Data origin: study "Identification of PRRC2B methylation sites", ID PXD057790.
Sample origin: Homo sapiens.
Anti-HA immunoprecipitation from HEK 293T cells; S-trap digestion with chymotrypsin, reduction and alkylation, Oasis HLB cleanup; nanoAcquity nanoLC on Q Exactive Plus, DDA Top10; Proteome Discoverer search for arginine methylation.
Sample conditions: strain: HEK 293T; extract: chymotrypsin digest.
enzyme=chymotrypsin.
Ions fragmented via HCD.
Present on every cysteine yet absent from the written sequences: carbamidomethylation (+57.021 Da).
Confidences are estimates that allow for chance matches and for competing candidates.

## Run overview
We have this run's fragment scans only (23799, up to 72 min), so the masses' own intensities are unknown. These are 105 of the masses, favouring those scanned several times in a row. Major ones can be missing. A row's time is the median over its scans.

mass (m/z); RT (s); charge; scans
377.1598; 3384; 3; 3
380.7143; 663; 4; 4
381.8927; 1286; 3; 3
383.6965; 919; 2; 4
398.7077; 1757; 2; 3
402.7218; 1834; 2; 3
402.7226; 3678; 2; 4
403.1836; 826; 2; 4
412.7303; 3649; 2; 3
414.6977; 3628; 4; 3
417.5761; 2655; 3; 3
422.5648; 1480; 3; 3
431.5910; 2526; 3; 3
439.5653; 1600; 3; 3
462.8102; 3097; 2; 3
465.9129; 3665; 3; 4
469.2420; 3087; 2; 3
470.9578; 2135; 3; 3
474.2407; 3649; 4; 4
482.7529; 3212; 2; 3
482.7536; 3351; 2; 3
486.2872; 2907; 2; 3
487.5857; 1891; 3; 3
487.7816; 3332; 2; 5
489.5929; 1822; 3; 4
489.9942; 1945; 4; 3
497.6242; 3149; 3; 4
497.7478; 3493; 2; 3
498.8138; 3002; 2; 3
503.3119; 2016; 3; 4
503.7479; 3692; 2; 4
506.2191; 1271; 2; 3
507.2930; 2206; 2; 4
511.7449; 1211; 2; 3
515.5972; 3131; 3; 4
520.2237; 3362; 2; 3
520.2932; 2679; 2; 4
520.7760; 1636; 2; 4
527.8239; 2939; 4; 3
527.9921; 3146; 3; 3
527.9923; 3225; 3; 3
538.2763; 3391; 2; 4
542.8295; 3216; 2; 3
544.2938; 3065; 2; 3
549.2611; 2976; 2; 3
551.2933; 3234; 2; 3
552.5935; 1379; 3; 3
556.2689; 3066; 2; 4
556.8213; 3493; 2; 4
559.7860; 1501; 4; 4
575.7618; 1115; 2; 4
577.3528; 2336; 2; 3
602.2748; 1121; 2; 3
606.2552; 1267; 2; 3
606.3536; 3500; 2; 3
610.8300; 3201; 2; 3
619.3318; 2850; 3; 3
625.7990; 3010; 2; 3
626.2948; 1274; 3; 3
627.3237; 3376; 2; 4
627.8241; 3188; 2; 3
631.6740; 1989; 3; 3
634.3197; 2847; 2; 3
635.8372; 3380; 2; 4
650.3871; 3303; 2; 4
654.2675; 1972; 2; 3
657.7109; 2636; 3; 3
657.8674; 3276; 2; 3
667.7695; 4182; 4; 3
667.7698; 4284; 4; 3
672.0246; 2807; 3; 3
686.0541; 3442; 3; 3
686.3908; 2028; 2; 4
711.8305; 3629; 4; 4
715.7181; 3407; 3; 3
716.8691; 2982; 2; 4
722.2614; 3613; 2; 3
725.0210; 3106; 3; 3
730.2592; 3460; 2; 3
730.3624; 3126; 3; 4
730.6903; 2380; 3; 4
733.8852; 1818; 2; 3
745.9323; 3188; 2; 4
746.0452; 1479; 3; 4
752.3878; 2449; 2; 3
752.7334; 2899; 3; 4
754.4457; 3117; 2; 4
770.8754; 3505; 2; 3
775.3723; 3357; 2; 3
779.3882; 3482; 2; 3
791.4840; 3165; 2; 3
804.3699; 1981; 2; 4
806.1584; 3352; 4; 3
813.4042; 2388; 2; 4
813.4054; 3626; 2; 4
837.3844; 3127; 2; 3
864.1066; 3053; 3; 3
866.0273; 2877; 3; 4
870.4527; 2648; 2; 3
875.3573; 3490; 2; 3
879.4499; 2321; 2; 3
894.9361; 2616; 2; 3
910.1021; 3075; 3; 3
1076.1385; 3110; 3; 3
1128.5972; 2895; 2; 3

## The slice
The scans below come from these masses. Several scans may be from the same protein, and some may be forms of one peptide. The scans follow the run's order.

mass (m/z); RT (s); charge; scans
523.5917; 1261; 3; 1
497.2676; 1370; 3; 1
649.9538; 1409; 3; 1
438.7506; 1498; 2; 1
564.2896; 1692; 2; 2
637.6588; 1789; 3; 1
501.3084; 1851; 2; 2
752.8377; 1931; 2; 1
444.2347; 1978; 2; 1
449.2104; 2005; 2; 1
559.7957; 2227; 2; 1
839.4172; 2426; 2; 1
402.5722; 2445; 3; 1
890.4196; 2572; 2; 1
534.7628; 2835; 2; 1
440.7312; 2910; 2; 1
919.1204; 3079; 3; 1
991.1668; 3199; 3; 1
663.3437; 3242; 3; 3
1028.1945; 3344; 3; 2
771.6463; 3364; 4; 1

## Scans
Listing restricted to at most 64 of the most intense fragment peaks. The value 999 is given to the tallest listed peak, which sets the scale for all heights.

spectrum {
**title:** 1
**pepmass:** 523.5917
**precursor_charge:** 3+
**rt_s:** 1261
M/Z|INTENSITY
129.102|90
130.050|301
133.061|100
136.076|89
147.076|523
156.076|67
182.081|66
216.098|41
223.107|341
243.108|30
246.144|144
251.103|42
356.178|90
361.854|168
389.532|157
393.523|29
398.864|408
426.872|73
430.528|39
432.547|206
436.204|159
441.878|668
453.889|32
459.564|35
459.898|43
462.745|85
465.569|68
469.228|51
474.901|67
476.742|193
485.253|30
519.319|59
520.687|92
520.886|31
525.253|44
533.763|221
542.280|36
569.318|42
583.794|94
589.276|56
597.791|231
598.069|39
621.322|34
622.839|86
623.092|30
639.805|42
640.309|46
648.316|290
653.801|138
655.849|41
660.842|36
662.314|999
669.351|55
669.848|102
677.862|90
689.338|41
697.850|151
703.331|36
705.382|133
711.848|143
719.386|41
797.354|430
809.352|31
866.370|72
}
Peak identities:
mz,ion
147.08,y1+
246.14,y2+
476.74,b7++
533.76,b8++
597.79,b9++
662.31,b10++
711.85,b11++
130.05,y1-NH3+
525.25,b8-NH3++
589.28,b9-NH3++
653.80,b10-NH3++
703.33,b11-NH3++
Plausible peptides:
  RRMEELHNQEVQ - very likely
Source protein: Non-POU domain-containing octamer-binding protein (NONO, Q15233)

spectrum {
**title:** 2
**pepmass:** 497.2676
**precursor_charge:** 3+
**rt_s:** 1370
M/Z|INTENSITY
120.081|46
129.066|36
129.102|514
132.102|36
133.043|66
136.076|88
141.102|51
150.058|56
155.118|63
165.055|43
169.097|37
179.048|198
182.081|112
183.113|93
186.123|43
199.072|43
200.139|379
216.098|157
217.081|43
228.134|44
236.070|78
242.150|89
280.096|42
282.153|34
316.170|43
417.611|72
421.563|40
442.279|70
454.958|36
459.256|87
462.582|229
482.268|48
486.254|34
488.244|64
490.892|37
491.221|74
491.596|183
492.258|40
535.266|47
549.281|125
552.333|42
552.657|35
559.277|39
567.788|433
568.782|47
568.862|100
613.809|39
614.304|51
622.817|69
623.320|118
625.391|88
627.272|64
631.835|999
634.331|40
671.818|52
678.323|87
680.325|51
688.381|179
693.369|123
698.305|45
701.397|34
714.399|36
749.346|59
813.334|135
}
Peak identities:
mz,ion
179.05,y1+
280.10,y2+
549.28,y4+
678.32,y5+
567.79,y9++
631.84,y10++
688.38,y11++
459.26,y11+++
228.13,b2+
559.28,y9-NH3++
623.32,y10-NH3++
200.14,a2+
491.60,precursor-NH3+++
133.04,immonium C(cam)
Plausible peptides:
  NLKSRNVEIRTC - near certain
Source protein: RNA-binding protein PNO1 (PNO1, Q9NRX1)

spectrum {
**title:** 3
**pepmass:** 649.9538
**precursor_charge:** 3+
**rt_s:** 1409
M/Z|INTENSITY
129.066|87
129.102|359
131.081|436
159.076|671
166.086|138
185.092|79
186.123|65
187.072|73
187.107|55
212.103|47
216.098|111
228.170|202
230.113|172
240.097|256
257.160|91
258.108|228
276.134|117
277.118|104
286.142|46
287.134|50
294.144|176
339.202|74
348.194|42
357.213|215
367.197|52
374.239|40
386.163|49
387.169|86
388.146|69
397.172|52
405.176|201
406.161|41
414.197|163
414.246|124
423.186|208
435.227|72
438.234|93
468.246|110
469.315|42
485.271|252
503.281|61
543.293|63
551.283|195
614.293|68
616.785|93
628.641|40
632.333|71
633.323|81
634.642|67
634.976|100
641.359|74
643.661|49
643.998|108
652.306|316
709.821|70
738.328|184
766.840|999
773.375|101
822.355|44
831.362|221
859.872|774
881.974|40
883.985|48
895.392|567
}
Peak identities:
mz,ion
187.11,y2+
414.25,y4+
543.29,y5+
773.38,y7+
616.79,y11++
652.31,y12++
709.82,y13++
738.33,y14++
766.84,y15++
831.36,y16++
859.87,y17++
895.39,y18++
159.08,b2+
230.11,b3+
287.13,b4+
822.36,y16-H2O++
212.10,b3-H2O+
131.08,a2+
129.07,AG internal
187.07,GE internal
240.10,AGE-H2O internal
258.11,AGE internal
Plausible peptides:
  SAAGEGGDAGRMDTEEARPA - near certain
Source protein: RNA-binding protein PNO1 (PNO1, Q9NRX1)

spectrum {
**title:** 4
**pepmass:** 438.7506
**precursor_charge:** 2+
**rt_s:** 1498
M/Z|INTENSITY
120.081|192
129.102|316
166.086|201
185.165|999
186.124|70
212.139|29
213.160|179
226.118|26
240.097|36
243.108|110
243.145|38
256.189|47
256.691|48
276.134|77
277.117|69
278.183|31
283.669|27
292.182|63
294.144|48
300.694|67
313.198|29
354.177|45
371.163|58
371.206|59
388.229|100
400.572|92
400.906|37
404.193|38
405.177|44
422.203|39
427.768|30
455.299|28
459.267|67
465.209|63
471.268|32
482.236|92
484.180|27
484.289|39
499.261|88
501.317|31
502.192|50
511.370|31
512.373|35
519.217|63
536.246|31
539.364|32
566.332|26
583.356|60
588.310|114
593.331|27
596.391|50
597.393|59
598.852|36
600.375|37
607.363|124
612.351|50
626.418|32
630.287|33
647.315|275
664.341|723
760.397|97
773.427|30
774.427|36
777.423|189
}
Peak identities:
mz,ion
166.09,y1+
294.14,y2+
422.20,y3+
536.25,y4+
664.34,y5+
777.42,y6+
213.16,b2+
455.30,b4+
583.36,b5+
292.18,b5++
276.13,y2-H2O+
277.12,y2-NH3+
404.19,y3-H2O+
405.18,y3-NH3+
519.22,y4-NH3+
647.32,y5-NH3+
760.40,y6-NH3+
566.33,b5-NH3+
283.67,b5-NH3++
185.17,a2+
243.11,NQ internal
243.15,KN internal
371.21,KNQ internal
484.29,IKNQ internal
499.26,KNQQ internal
120.08,immonium F
Plausible peptides:
  VIKNQQF - near certain
Source protein: Non-POU domain-containing octamer-binding protein (NONO, Q15233)

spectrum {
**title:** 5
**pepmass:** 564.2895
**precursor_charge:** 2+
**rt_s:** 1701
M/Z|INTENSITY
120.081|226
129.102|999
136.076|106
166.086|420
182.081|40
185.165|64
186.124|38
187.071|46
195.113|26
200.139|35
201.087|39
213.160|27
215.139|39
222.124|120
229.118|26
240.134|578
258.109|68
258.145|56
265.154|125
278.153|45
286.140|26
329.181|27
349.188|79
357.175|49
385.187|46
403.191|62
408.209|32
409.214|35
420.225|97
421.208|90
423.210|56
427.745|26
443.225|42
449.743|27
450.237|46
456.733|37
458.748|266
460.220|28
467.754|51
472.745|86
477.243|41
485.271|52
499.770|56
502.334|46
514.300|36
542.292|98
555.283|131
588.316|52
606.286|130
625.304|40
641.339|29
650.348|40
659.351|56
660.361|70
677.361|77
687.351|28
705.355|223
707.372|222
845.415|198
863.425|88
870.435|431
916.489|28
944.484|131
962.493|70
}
Peak identities:
mz,ion
166.09,y1+
265.15,y2+
650.35,y6+
707.37,y7+
870.44,y8+
499.77,y9++
258.15,b2+
421.21,b3+
677.36,b6+
863.43,b8+
962.49,b9+
240.13,b2-H2O+
460.22,b4-H2O+
588.32,b5-H2O+
659.35,b6-H2O+
845.42,b8-H2O+
423.21,b8-H2O++
944.48,b9-H2O+
472.75,b9-H2O++
555.28,precursor-H2O++
186.12,GK internal
187.07,GE internal
200.14,KA internal
229.12,EV internal
258.11,AGE internal
286.14,GEV internal
349.19,KYG internal
357.18,AGEV internal
420.23,YGKA internal
120.08,immonium F
136.08,immonium Y
Plausible peptides:
  EKYGKAGEVF - near certain
Source protein: Non-POU domain-containing octamer-binding protein (NONO, Q15233)

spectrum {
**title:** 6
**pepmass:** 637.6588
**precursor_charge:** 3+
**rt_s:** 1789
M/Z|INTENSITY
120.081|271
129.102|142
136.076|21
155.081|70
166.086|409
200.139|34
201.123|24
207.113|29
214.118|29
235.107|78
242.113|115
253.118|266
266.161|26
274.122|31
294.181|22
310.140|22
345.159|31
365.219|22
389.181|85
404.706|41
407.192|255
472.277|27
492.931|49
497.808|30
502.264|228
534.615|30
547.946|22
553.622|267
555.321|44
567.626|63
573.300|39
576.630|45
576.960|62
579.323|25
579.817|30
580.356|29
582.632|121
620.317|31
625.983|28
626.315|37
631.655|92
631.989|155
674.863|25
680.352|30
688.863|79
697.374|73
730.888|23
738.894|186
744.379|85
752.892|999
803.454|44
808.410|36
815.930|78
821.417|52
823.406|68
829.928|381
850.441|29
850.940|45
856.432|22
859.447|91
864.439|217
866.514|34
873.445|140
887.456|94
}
Peak identities:
mz,ion
166.09,y1+
253.12,y2+
310.14,y3+
407.19,y4+
823.41,y14++
887.46,y15++
266.16,b2+
680.35,b5+
808.41,b6+
404.71,b6++
688.86,b11++
752.89,b12++
829.93,b14++
873.45,b15++
235.11,y2-H2O+
389.18,y4-H2O+
744.38,b12-NH3++
821.42,b14-NH3++
864.44,b15-H2O++
631.66,precursor-H2O+++
631.99,precursor-NH3+++
155.08,PG internal
242.11,PGS internal
697.37,PPRFAQ internal
120.08,immonium F
Plausible peptides:
  HKEREQPPRFAQPGSF - near certain
Source protein: Non-POU domain-containing octamer-binding protein (NONO, Q15233)

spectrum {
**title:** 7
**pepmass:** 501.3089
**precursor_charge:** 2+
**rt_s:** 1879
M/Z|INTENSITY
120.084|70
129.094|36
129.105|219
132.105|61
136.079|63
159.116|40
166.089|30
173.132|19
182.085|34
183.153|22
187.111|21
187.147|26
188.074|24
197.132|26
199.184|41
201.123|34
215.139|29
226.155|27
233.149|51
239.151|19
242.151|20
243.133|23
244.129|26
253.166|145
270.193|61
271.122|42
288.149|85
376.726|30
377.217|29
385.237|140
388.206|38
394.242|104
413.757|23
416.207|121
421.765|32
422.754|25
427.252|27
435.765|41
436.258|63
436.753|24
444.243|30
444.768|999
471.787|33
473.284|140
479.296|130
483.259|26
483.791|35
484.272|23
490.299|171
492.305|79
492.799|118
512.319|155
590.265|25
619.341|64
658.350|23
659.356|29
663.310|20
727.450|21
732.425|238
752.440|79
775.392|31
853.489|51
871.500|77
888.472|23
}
Peak identities:
mz,ion
233.15,y2+
490.30,y4+
619.34,y5+
732.43,y6+
444.77,y7++
270.19,b2+
512.32,b4+
385.24,b6++
435.77,b7++
215.14,y2-H2O+
871.50,y7-NH3+
436.26,y7-NH3++
253.17,b2-NH3+
752.44,b6-NH3+
376.73,b6-NH3++
853.49,b7-NH3+
427.25,b7-NH3++
492.31,precursor-H2O++
492.80,precursor-NH3++
243.13,LE internal
Plausible peptides:
  IRLETRTL - near certain
Source protein: Non-POU domain-containing octamer-binding protein (NONO, Q15233)

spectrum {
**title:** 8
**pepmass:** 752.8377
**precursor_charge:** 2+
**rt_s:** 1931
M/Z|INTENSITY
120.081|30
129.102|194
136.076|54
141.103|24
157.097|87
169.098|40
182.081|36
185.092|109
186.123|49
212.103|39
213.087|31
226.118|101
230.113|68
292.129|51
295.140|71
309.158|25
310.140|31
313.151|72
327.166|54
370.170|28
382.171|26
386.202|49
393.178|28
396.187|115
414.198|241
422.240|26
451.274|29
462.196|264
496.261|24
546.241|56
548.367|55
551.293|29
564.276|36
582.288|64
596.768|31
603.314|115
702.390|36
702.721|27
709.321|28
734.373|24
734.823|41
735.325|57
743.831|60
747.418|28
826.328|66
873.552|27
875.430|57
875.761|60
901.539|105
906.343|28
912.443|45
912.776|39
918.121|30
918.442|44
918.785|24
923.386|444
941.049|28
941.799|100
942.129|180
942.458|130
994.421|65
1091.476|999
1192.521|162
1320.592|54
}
Peak identities:
mz,ion
826.33,y6+
923.39,y7+
462.20,y7++
994.42,y8+
1091.48,y9+
546.24,y9++
1192.52,y10+
596.77,y10++
1320.59,y11+
709.32,y12++
185.09,b2+
313.15,b3+
414.20,b4+
582.29,b6+
295.14,b3-H2O+
396.19,b4-H2O+
564.28,b6-H2O+
157.10,a2+
386.20,a4+
743.83,precursor-H2O++
141.10,PA-CO internal
169.10,PA internal
212.10,QT-H2O internal
226.12,PQ internal
230.11,QT internal
309.16,PQT-H2O internal
327.17,PQT internal
120.08,immonium F
Plausible peptides:
  SPQTPAPPCSRCF - near certain
Source protein: Serine beta-lactamase-like protein LACTB, mitochondrial (LACTB, P83111)

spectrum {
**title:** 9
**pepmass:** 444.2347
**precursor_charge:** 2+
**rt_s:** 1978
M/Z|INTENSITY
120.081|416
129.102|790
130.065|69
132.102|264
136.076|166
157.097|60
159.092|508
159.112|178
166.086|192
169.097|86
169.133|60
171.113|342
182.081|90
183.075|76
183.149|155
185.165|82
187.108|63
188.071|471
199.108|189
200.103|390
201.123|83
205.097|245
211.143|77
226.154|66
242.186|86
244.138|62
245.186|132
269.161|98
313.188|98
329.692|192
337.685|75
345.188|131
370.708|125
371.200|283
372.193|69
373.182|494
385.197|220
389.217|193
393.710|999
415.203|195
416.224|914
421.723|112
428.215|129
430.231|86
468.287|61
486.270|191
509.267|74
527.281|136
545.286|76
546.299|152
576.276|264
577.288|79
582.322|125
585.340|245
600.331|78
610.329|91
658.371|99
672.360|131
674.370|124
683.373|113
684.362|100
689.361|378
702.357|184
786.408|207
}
Peak identities:
mz,ion
205.10,y1+
576.28,y4+
689.36,y5+
345.19,y5++
786.41,y6+
393.71,y6++
199.11,b2+
683.37,b6+
385.20,y6-NH3++
171.11,a2+
582.32,PLKEN internal
159.09,immonium W
Plausible peptides:
  TPLKENW - toss-up
  TPDIKQW - long shot
Source protein: RNA-binding protein PNO1 (PNO1, Q9NRX1), if the peptide is right

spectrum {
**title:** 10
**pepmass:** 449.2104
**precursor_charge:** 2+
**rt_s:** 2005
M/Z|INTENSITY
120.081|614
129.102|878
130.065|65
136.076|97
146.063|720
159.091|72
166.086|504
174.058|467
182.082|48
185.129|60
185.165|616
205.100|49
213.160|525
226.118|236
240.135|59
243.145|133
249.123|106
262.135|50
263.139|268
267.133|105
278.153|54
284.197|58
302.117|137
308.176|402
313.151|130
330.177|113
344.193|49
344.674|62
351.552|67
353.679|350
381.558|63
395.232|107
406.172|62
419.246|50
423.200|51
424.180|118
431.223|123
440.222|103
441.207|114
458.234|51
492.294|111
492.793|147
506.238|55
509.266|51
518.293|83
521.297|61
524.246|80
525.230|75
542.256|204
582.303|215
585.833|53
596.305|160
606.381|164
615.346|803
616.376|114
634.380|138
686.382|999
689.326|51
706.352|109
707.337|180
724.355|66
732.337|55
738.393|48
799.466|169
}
Peak identities:
mz,ion
166.09,y1+
267.13,y2+
395.23,y3+
509.27,y4+
596.31,y5+
724.36,y6+
174.06,b1+
302.12,b2+
732.34,b6+
249.12,y2-H2O+
706.35,y6-H2O+
707.34,y6-NH3+
353.68,y6-H2O++
146.06,a1+
330.18,SNK internal
344.19,NKT internal
431.22,SNKT internal
458.23,QSNK internal
120.08,immonium F
Plausible peptides:
  (ac)-MQSNKTF - near certain
Source protein: Non-POU domain-containing octamer-binding protein (NONO, Q15233)

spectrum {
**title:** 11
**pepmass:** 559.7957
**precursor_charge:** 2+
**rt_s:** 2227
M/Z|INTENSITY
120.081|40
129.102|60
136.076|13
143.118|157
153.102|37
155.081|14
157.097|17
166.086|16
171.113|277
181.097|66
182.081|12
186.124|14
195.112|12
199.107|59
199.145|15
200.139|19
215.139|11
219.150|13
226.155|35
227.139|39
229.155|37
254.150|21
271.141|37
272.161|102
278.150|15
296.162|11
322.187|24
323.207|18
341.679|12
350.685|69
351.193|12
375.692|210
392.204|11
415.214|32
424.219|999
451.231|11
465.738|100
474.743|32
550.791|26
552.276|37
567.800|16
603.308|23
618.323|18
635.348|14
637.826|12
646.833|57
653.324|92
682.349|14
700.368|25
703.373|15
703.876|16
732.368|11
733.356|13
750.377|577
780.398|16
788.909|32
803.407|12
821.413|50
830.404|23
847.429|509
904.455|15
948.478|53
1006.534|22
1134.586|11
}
Peak identities:
mz,ion
166.09,y1+
322.19,y2+
451.23,y3+
552.28,y4+
653.32,y5+
750.38,y6+
375.69,y6++
847.43,y7+
424.22,y7++
948.48,y8+
474.74,y8++
171.11,b2+
272.16,b3+
732.37,y6-H2O+
733.36,y6-NH3+
830.40,y7-NH3+
415.21,y7-H2O++
465.74,y8-H2O++
153.10,b2-H2O+
254.15,b3-H2O+
143.12,a2+
550.79,precursor-H2O++
181.10,TP-H2O internal
195.11,PP internal
199.11,TP internal
215.14,LT internal
278.15,TPP-H2O internal
296.16,TPP internal
682.35,PPTTER internal
120.08,immonium F
Plausible peptides:
  GLTPPTTERF - near certain
Source protein: Non-POU domain-containing octamer-binding protein (NONO, Q15233)
Another precursor seems to contribute: VGNLGTGAGKGELERAF (3+), giving b2+ 157.10, b3+ 271.14, y5+ 635.35, y7+ 821.41, y9+ 1006.53, y11+ 1134.59

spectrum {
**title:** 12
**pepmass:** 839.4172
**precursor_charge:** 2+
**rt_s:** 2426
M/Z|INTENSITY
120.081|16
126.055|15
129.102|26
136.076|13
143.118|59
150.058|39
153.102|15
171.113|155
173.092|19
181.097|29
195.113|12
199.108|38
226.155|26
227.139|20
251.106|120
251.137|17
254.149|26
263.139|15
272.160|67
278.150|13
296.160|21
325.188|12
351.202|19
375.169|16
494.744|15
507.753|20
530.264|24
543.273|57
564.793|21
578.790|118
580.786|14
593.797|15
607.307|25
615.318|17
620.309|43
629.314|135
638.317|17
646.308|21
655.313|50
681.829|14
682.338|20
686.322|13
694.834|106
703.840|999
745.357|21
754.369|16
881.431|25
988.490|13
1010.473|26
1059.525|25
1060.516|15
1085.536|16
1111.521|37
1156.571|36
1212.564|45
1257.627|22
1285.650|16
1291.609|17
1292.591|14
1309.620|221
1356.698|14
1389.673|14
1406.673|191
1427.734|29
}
Compared with scan 11, the neutral mass is about 559.24 Da heavier. Shared peaks include scan 11's b2+ and b3+. Moved by the same mass: scan 11's y2+ to 881.43 (y8+ here), y3+ to 1010.47 (y9+ here), y4+ to 1111.52 (y10+ here), y5+ to 1212.56 (y11+ here), y6+ to 1309.62 (y12+ here).
Peak identities:
mz,ion
150.06,y1+
251.11,y2+
881.43,y8+
1010.47,y9+
1111.52,y10+
1212.56,y11+
1309.62,y12+
655.31,y12++
1406.67,y13+
703.84,y13++
754.37,y14++
171.11,b2+
272.16,b3+
1285.65,b12+
1356.70,b13+
1427.73,b14+
375.17,y4-H2O+
1291.61,y12-H2O+
1292.59,y12-NH3+
646.31,y12-H2O++
694.83,y13-H2O++
745.36,y14-H2O++
153.10,b2-H2O+
254.15,b3-H2O+
351.20,b4-H2O+
143.12,a2+
173.09,AT internal
181.10,TP-H2O internal
195.11,PP internal
199.11,TP internal
278.15,TPP-H2O internal
296.16,TPP internal
120.08,immonium F
Plausible peptides:
  GLTPPTTERFGQAATM - near certain
Source protein: Non-POU domain-containing octamer-binding protein (NONO, Q15233)

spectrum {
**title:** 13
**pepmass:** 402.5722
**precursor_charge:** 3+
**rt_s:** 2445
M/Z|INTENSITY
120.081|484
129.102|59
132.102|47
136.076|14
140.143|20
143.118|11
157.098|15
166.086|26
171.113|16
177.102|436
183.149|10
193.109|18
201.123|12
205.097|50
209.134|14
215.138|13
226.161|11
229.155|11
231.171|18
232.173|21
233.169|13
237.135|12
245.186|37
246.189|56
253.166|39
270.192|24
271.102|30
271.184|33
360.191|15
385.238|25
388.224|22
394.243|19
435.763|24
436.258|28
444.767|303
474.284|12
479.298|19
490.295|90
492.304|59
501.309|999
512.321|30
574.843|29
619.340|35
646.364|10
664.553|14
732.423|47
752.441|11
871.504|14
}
Against scan 7, the neutral mass is about 204.09 Da heavier. The peaks in common include scan 7's y4+, y5+, y6+ and y7++. Shifted by that mass: that scan's b2+ to 474.28 (b4+ here).
Peak identities:
mz,ion
132.10,y1+
490.30,y4+
619.34,y5+
732.42,y6+
444.77,y7++
501.31,y8++
574.84,y9++
205.10,b2+
474.28,b4+
215.14,y2-H2O+
871.50,y7-NH3+
435.76,y7-H2O++
436.26,y7-NH3++
492.30,y8-H2O++
177.10,a2+
270.19,IR internal
512.32,IRLE internal
120.08,immonium F
Plausible peptides:
  GFIRLETRTL - near certain
Source protein: Non-POU domain-containing octamer-binding protein (NONO, Q15233)

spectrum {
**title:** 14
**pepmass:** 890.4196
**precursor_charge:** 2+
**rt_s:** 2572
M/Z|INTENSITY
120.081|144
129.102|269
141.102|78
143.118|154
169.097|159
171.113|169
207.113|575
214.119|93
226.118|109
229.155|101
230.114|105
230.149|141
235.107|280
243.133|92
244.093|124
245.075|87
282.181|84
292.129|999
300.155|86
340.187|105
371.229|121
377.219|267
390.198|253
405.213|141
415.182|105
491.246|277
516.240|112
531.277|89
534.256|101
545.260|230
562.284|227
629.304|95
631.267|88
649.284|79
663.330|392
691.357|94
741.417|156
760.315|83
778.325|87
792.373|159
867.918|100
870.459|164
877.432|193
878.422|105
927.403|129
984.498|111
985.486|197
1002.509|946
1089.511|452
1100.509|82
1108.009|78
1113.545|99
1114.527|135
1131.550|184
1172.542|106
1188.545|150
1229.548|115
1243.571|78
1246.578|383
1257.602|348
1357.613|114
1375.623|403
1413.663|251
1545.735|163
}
Peak identities:
mz,ion
390.20,y3+
491.25,y4+
562.28,y5+
663.33,y6+
792.37,y7+
1002.51,y9+
1131.55,y10+
1246.58,y11+
1375.62,y12+
1545.74,y14+
235.11,b2+
292.13,b3+
405.21,b4+
534.26,b5+
649.28,b6+
778.33,b7+
244.09,y2-H2O+
245.08,y2-NH3+
545.26,y5-NH3+
984.50,y9-H2O+
985.49,y9-NH3+
1113.55,y10-H2O+
1114.53,y10-NH3+
1229.55,y11-NH3+
1357.61,y12-H2O+
516.24,b5-H2O+
631.27,b6-H2O+
760.32,b7-H2O+
207.11,a2+
377.22,a4+
143.12,GL-CO internal
171.11,GL internal
230.15,TK internal
243.13,LE internal
300.16,GLE internal
340.19,EPL internal
415.18,GLED internal
120.08,immonium F
Plausible peptides:
  SFGLEDEPLETATKEN - near certain
Source protein: Erlin-2 (ERLIN2, O94905)
Another precursor seems to contribute: GGVLESDARSESPQPAPDWGSQRPF (3+), giving b3+ 214.12, y6+ 691.36, y7+ 877.43, y9+ 1089.51, b12+ 1188.55, y11+ 1257.60, b14+ 1413.66

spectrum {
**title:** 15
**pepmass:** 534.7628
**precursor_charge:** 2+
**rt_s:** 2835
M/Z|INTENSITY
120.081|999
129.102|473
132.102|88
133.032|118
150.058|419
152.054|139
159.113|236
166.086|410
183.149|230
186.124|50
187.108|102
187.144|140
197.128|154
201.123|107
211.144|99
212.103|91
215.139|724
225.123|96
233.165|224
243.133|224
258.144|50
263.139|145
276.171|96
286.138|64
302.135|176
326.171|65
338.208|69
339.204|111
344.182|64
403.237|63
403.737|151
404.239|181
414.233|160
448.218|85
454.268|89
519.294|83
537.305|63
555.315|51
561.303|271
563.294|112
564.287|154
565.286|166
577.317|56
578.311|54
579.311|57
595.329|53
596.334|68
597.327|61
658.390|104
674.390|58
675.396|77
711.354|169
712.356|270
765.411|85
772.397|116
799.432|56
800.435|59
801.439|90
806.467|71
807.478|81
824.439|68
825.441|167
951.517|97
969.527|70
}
Peak identities:
mz,ion
166.09,y1+
448.22,b4+
561.30,b5+
772.40,b7+
120.08,immonium F
Plausible peptides:
  FGKDIPNMF - very likely
Source protein: Erlin-2 (ERLIN2, O94905)

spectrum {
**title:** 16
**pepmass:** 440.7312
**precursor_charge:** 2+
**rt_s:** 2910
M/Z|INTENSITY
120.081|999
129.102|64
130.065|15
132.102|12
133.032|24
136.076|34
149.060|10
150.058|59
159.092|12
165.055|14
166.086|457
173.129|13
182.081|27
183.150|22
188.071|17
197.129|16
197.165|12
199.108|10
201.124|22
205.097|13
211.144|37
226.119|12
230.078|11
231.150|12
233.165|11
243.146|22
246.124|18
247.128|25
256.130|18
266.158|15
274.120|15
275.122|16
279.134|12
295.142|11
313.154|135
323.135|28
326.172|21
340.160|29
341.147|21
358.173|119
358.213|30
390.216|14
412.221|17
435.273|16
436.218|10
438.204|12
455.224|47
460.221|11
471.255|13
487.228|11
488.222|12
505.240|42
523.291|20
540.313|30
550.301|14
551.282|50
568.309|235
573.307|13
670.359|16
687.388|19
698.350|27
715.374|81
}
Peak identities:
mz,ion
166.09,y1+
313.15,y2+
523.29,y4+
243.15,b2+
358.17,b3+
455.22,b4+
568.31,b5+
715.37,b6+
295.14,y2-H2O+
226.12,b2-NH3+
340.16,b3-H2O+
341.15,b3-NH3+
550.30,b5-H2O+
551.28,b5-NH3+
698.35,b6-NH3+
540.31,a5+
183.15,PL-CO internal
211.14,PL internal
230.08,ND internal
326.17,DPL internal
358.21,PLF internal
120.08,immonium F
Plausible peptides:
  KNDPLFF - near certain
Source protein: Serine beta-lactamase-like protein LACTB, mitochondrial (LACTB, P83111)

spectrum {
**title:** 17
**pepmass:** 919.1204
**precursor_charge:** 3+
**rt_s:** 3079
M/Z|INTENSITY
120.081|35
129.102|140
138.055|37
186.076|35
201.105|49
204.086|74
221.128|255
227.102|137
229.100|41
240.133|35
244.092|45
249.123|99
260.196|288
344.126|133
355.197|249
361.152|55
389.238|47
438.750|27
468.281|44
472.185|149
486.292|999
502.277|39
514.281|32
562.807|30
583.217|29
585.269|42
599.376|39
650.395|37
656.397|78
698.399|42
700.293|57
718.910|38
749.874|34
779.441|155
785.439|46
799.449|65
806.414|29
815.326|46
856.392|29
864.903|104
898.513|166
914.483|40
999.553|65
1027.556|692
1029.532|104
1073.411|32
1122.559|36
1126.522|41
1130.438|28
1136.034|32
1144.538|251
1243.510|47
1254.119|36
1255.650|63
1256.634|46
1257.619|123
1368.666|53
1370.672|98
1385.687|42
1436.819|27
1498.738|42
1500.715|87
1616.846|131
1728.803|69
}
Peak identities:
mz,ion
260.20,y2+
389.24,y3+
486.29,y4+
599.38,y5+
656.40,y6+
785.44,y7+
914.48,y8+
1144.54,y10+
1257.62,y11+
1385.69,y12+
1500.72,y13+
1728.80,y15+
864.90,y15++
1254.12,y22++
249.12,b2+
502.28,b4+
698.40,b6+
799.45,b7+
898.51,b8+
1027.56,b9+
514.28,b9++
562.81,b10++
1255.65,b11+
1370.67,b12+
1498.74,b13+
749.87,b13++
806.41,b14++
468.28,y4-H2O+
1126.52,y10-H2O+
856.39,y15-NH3++
221.13,a2+
201.11,PM-CO internal
227.10,EP internal
229.10,PM internal
244.09,DQ internal
344.13,PMD internal
355.20,PEK internal
472.19,PMDQ internal
585.27,PMDQL internal
650.40,PRPVTV internal
700.29,PMDQLD internal
120.08,immonium F
Plausible peptides:
  TFPRPVTVEPMDQLDDEEGLPEKL - near certain
Source protein: Non-POU domain-containing octamer-binding protein (NONO, Q15233)

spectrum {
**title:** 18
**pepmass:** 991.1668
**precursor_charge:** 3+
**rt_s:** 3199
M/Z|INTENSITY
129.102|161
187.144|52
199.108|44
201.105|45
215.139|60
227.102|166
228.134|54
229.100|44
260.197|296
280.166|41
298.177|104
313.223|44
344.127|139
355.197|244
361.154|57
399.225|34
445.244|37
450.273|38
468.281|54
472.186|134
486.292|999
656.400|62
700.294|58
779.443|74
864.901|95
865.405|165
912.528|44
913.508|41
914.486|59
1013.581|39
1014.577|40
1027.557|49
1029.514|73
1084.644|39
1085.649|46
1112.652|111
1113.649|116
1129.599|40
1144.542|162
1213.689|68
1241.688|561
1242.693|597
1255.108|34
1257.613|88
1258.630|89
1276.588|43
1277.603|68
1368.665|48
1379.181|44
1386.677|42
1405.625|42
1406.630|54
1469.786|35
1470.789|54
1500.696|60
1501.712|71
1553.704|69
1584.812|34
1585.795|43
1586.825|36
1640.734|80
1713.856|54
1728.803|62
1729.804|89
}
Peak identities:
mz,ion
260.20,y2+
486.29,y4+
656.40,y6+
914.49,y8+
1029.51,y9+
1144.54,y10+
1257.61,y11+
1500.70,y13+
1728.80,y15+
864.90,y15++
215.14,b2+
912.53,b8+
1013.58,b9+
1112.65,b10+
1241.69,b11+
1469.79,b13+
1584.81,b14+
468.28,y4-H2O+
1368.67,y12-NH3+
298.18,b3-H2O+
445.24,b4-H2O+
187.14,a2+
1213.69,a11+
199.11,EP-CO internal
201.11,PM-CO internal
227.10,EP internal
229.10,PM internal
344.13,PMD internal
355.20,PEK internal
472.19,PMDQ internal
700.29,PMDQLD internal
865.41,y15++ 13C
1014.58,b9+ 13C
1113.65,b10+ 13C
1242.69,b11+ 13C
1470.79,b13+ 13C
1501.71,y13+ 13C
1729.80,y15+ 13C
Plausible peptides:
  LTTFPRPVTVEPMDQLDDEEGLPEKL selected as M+2 - near certain
Source protein: Non-POU domain-containing octamer-binding protein (NONO, Q15233)

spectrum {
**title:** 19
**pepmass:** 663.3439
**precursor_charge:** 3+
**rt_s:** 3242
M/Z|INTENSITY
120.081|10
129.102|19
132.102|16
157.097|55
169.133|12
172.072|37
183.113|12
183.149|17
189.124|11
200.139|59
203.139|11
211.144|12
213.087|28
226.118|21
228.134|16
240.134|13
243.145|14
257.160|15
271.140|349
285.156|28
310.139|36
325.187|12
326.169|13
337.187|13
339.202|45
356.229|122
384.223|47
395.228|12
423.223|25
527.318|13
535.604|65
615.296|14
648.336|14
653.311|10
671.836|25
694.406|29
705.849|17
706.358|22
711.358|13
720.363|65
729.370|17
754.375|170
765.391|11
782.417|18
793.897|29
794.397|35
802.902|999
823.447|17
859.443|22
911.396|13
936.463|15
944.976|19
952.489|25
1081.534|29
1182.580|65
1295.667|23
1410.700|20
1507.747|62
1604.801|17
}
Peak identities:
mz,ion
694.41,y5+
823.45,y6+
952.49,y7+
1081.53,y8+
1182.58,y9+
1295.67,y10+
648.34,y10++
1410.70,y11+
705.85,y11++
1507.75,y12+
754.38,y12++
1604.80,y13+
802.90,y13++
859.44,y14++
944.98,y16++
157.10,b2+
271.14,b3+
384.22,b4+
793.90,y13-H2O++
794.40,y13-NH3++
936.46,y16-NH3++
129.10,a2+
243.15,a3+
356.23,a4+
172.07,GN internal
183.15,LP-CO internal
200.14,NL-CO internal
211.14,LP internal
213.09,PD internal
228.13,NL internal
285.16,GNL internal
310.14,PPD internal
325.19,NLP internal
326.17,PDI internal
423.22,LPPD internal
653.31,PPDITE internal
120.08,immonium F
Plausible peptides:
  VGNLPPDITEEEMRKLF - near certain
Source protein: Non-POU domain-containing octamer-binding protein (NONO, Q15233)

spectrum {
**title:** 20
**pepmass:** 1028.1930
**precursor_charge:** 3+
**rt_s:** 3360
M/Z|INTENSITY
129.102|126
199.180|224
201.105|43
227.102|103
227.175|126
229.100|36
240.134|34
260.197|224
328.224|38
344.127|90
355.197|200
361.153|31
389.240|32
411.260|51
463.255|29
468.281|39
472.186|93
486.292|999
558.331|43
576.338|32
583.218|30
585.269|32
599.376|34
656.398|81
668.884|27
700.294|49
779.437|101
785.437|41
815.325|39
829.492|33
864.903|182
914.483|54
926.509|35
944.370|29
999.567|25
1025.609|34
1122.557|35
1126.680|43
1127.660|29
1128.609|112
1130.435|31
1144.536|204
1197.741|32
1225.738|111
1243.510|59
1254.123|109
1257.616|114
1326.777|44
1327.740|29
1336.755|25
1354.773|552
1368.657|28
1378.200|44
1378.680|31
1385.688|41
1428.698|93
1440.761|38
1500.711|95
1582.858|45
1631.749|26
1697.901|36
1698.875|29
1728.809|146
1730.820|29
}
Against scan 17, this peptide measures about 327.22 Da heavier. Recurring here: that scan's y8+, y10+, y11+, y12+, y13+, y15+, y15++ and y22++. Shifted by that mass: that scan's b2+ to 576.34 (b5+ here), b4+ to 829.49 (b7+ here), b6+ to 1025.61 (b9+ here), b8+ to 1225.74 (b11+ here), b9+ to 1354.77 (b12+ here).
Peak identities:
mz,ion
260.20,y2+
389.24,y3+
486.29,y4+
599.38,y5+
656.40,y6+
785.44,y7+
914.48,y8+
1144.54,y10+
1257.62,y11+
1385.69,y12+
1500.71,y13+
1631.75,y14+
1728.81,y15+
864.90,y15++
1254.12,y22++
1428.70,y25++
227.18,b2+
328.22,b3+
576.34,b5+
829.49,b7+
1025.61,b9+
1225.74,b11+
1354.77,b12+
1582.86,b14+
1697.90,b15+
468.28,y4-H2O+
1368.66,y12-NH3+
411.26,b4-H2O+
558.33,b5-H2O+
1336.76,b12-H2O+
668.88,b12-H2O++
199.18,a2+
1197.74,a11+
1326.78,a12+
201.11,PM-CO internal
227.10,EP internal
229.10,PM internal
344.13,PMD internal
355.20,PEK internal
463.26,LTTF internal
472.19,PMDQ internal
585.27,PMDQL internal
700.29,PMDQLD internal
Plausible peptides:
  LLTTFPRPVTVEPMDQLDDEEGLPEKL - near certain
Source protein: Non-POU domain-containing octamer-binding protein (NONO, Q15233)

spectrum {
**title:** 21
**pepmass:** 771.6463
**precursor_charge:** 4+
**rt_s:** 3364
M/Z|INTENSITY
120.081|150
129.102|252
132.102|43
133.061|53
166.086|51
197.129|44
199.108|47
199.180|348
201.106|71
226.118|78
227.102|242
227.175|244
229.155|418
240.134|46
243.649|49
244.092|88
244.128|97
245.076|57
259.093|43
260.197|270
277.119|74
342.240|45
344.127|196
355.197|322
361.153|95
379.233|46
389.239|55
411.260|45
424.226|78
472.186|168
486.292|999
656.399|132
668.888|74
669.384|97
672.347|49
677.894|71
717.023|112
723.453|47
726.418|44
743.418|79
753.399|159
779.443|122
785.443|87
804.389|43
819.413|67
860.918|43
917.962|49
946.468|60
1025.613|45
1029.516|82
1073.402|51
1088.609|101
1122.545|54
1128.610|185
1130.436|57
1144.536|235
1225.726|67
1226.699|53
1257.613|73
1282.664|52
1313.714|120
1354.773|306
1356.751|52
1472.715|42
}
Peak identities:
mz,ion
132.10,y1+
260.20,y2+
389.24,y3+
486.29,y4+
243.65,y4++
656.40,y6+
785.44,y7+
1029.52,y9+
1144.54,y10+
1257.61,y11+
227.18,b2+
1025.61,b9+
1225.73,b11+
1354.77,b12+
677.89,b12++
726.42,b13++
411.26,b4-H2O+
668.89,b12-H2O++
669.38,b12-NH3++
199.18,a2+
197.13,PV internal
199.11,EP-CO internal
227.10,EP internal
244.09,DQ internal
245.08,DE internal
259.09,EE internal
344.13,PMD internal
355.20,PEK internal
472.19,PMDQ internal
120.08,immonium F
Plausible peptides:
  LLTTFPRPVTVEPMDQLDDEEGLPEKL selected as M+1 - near certain
Source protein: Non-POU domain-containing octamer-binding protein (NONO, Q15233)

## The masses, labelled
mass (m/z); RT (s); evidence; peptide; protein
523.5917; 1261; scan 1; RRMEELHNQEVQ; NONO
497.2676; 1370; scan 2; NLKSRNVEIRTC; PNO1
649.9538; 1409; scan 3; SAAGEGGDAGRMDTEEARPA; PNO1
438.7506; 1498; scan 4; VIKNQQF; NONO
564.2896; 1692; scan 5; EKYGKAGEVF; NONO
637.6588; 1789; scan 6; HKEREQPPRFAQPGSF; NONO
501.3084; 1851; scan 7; IRLETRTL; NONO
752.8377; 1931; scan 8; SPQTPAPPCSRCF; LACTB
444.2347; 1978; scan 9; TPLKENW (uncertain); PNO1, if the peptide is right
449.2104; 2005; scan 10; (ac)-MQSNKTF; NONO
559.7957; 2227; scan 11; GLTPPTTERF; NONO
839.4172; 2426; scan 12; GLTPPTTERFGQAATM; NONO
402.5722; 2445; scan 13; GFIRLETRTL; NONO
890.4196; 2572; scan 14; SFGLEDEPLETATKEN; ERLIN2
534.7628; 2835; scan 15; FGKDIPNMF; ERLIN2
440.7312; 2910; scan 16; KNDPLFF; LACTB
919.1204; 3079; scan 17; TFPRPVTVEPMDQLDDEEGLPEKL; NONO
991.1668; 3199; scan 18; LTTFPRPVTVEPMDQLDDEEGLPEKL selected as M+2; NONO
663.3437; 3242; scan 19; VGNLPPDITEEEMRKLF; NONO
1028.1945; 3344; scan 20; LLTTFPRPVTVEPMDQLDDEEGLPEKL; NONO
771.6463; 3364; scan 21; LLTTFPRPVTVEPMDQLDDEEGLPEKL selected as M+1; NONO

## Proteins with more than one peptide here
- Scans 1, 4, 5, 6, 7, 10, 11, 12, 13, 17, 18, 19, 20 and 21: 13 peptides of Non-POU domain-containing octamer-binding protein (NONO, Q15233). These scans cover residues 1-7, 78-104, 112-121, 214-263, 324-335 and 426-441 of its 471 residues.
- Scans 2 and 3: 2 peptides of RNA-binding protein PNO1 (PNO1, Q9NRX1). These scans cover residues 36-55 and 110-121 of its 252 residues. Scan 9 may belong here too.
- Scans 8 and 16: 2 peptides of Serine beta-lactamase-like protein LACTB, mitochondrial (LACTB, P83111). These scans cover residues 92-104 and 309-315 of its 547 residues.
- Scans 14 and 15: 2 peptides of Erlin-2 (ERLIN2, O94905). These scans cover residues 297-305 and 324-339 of its 339 residues.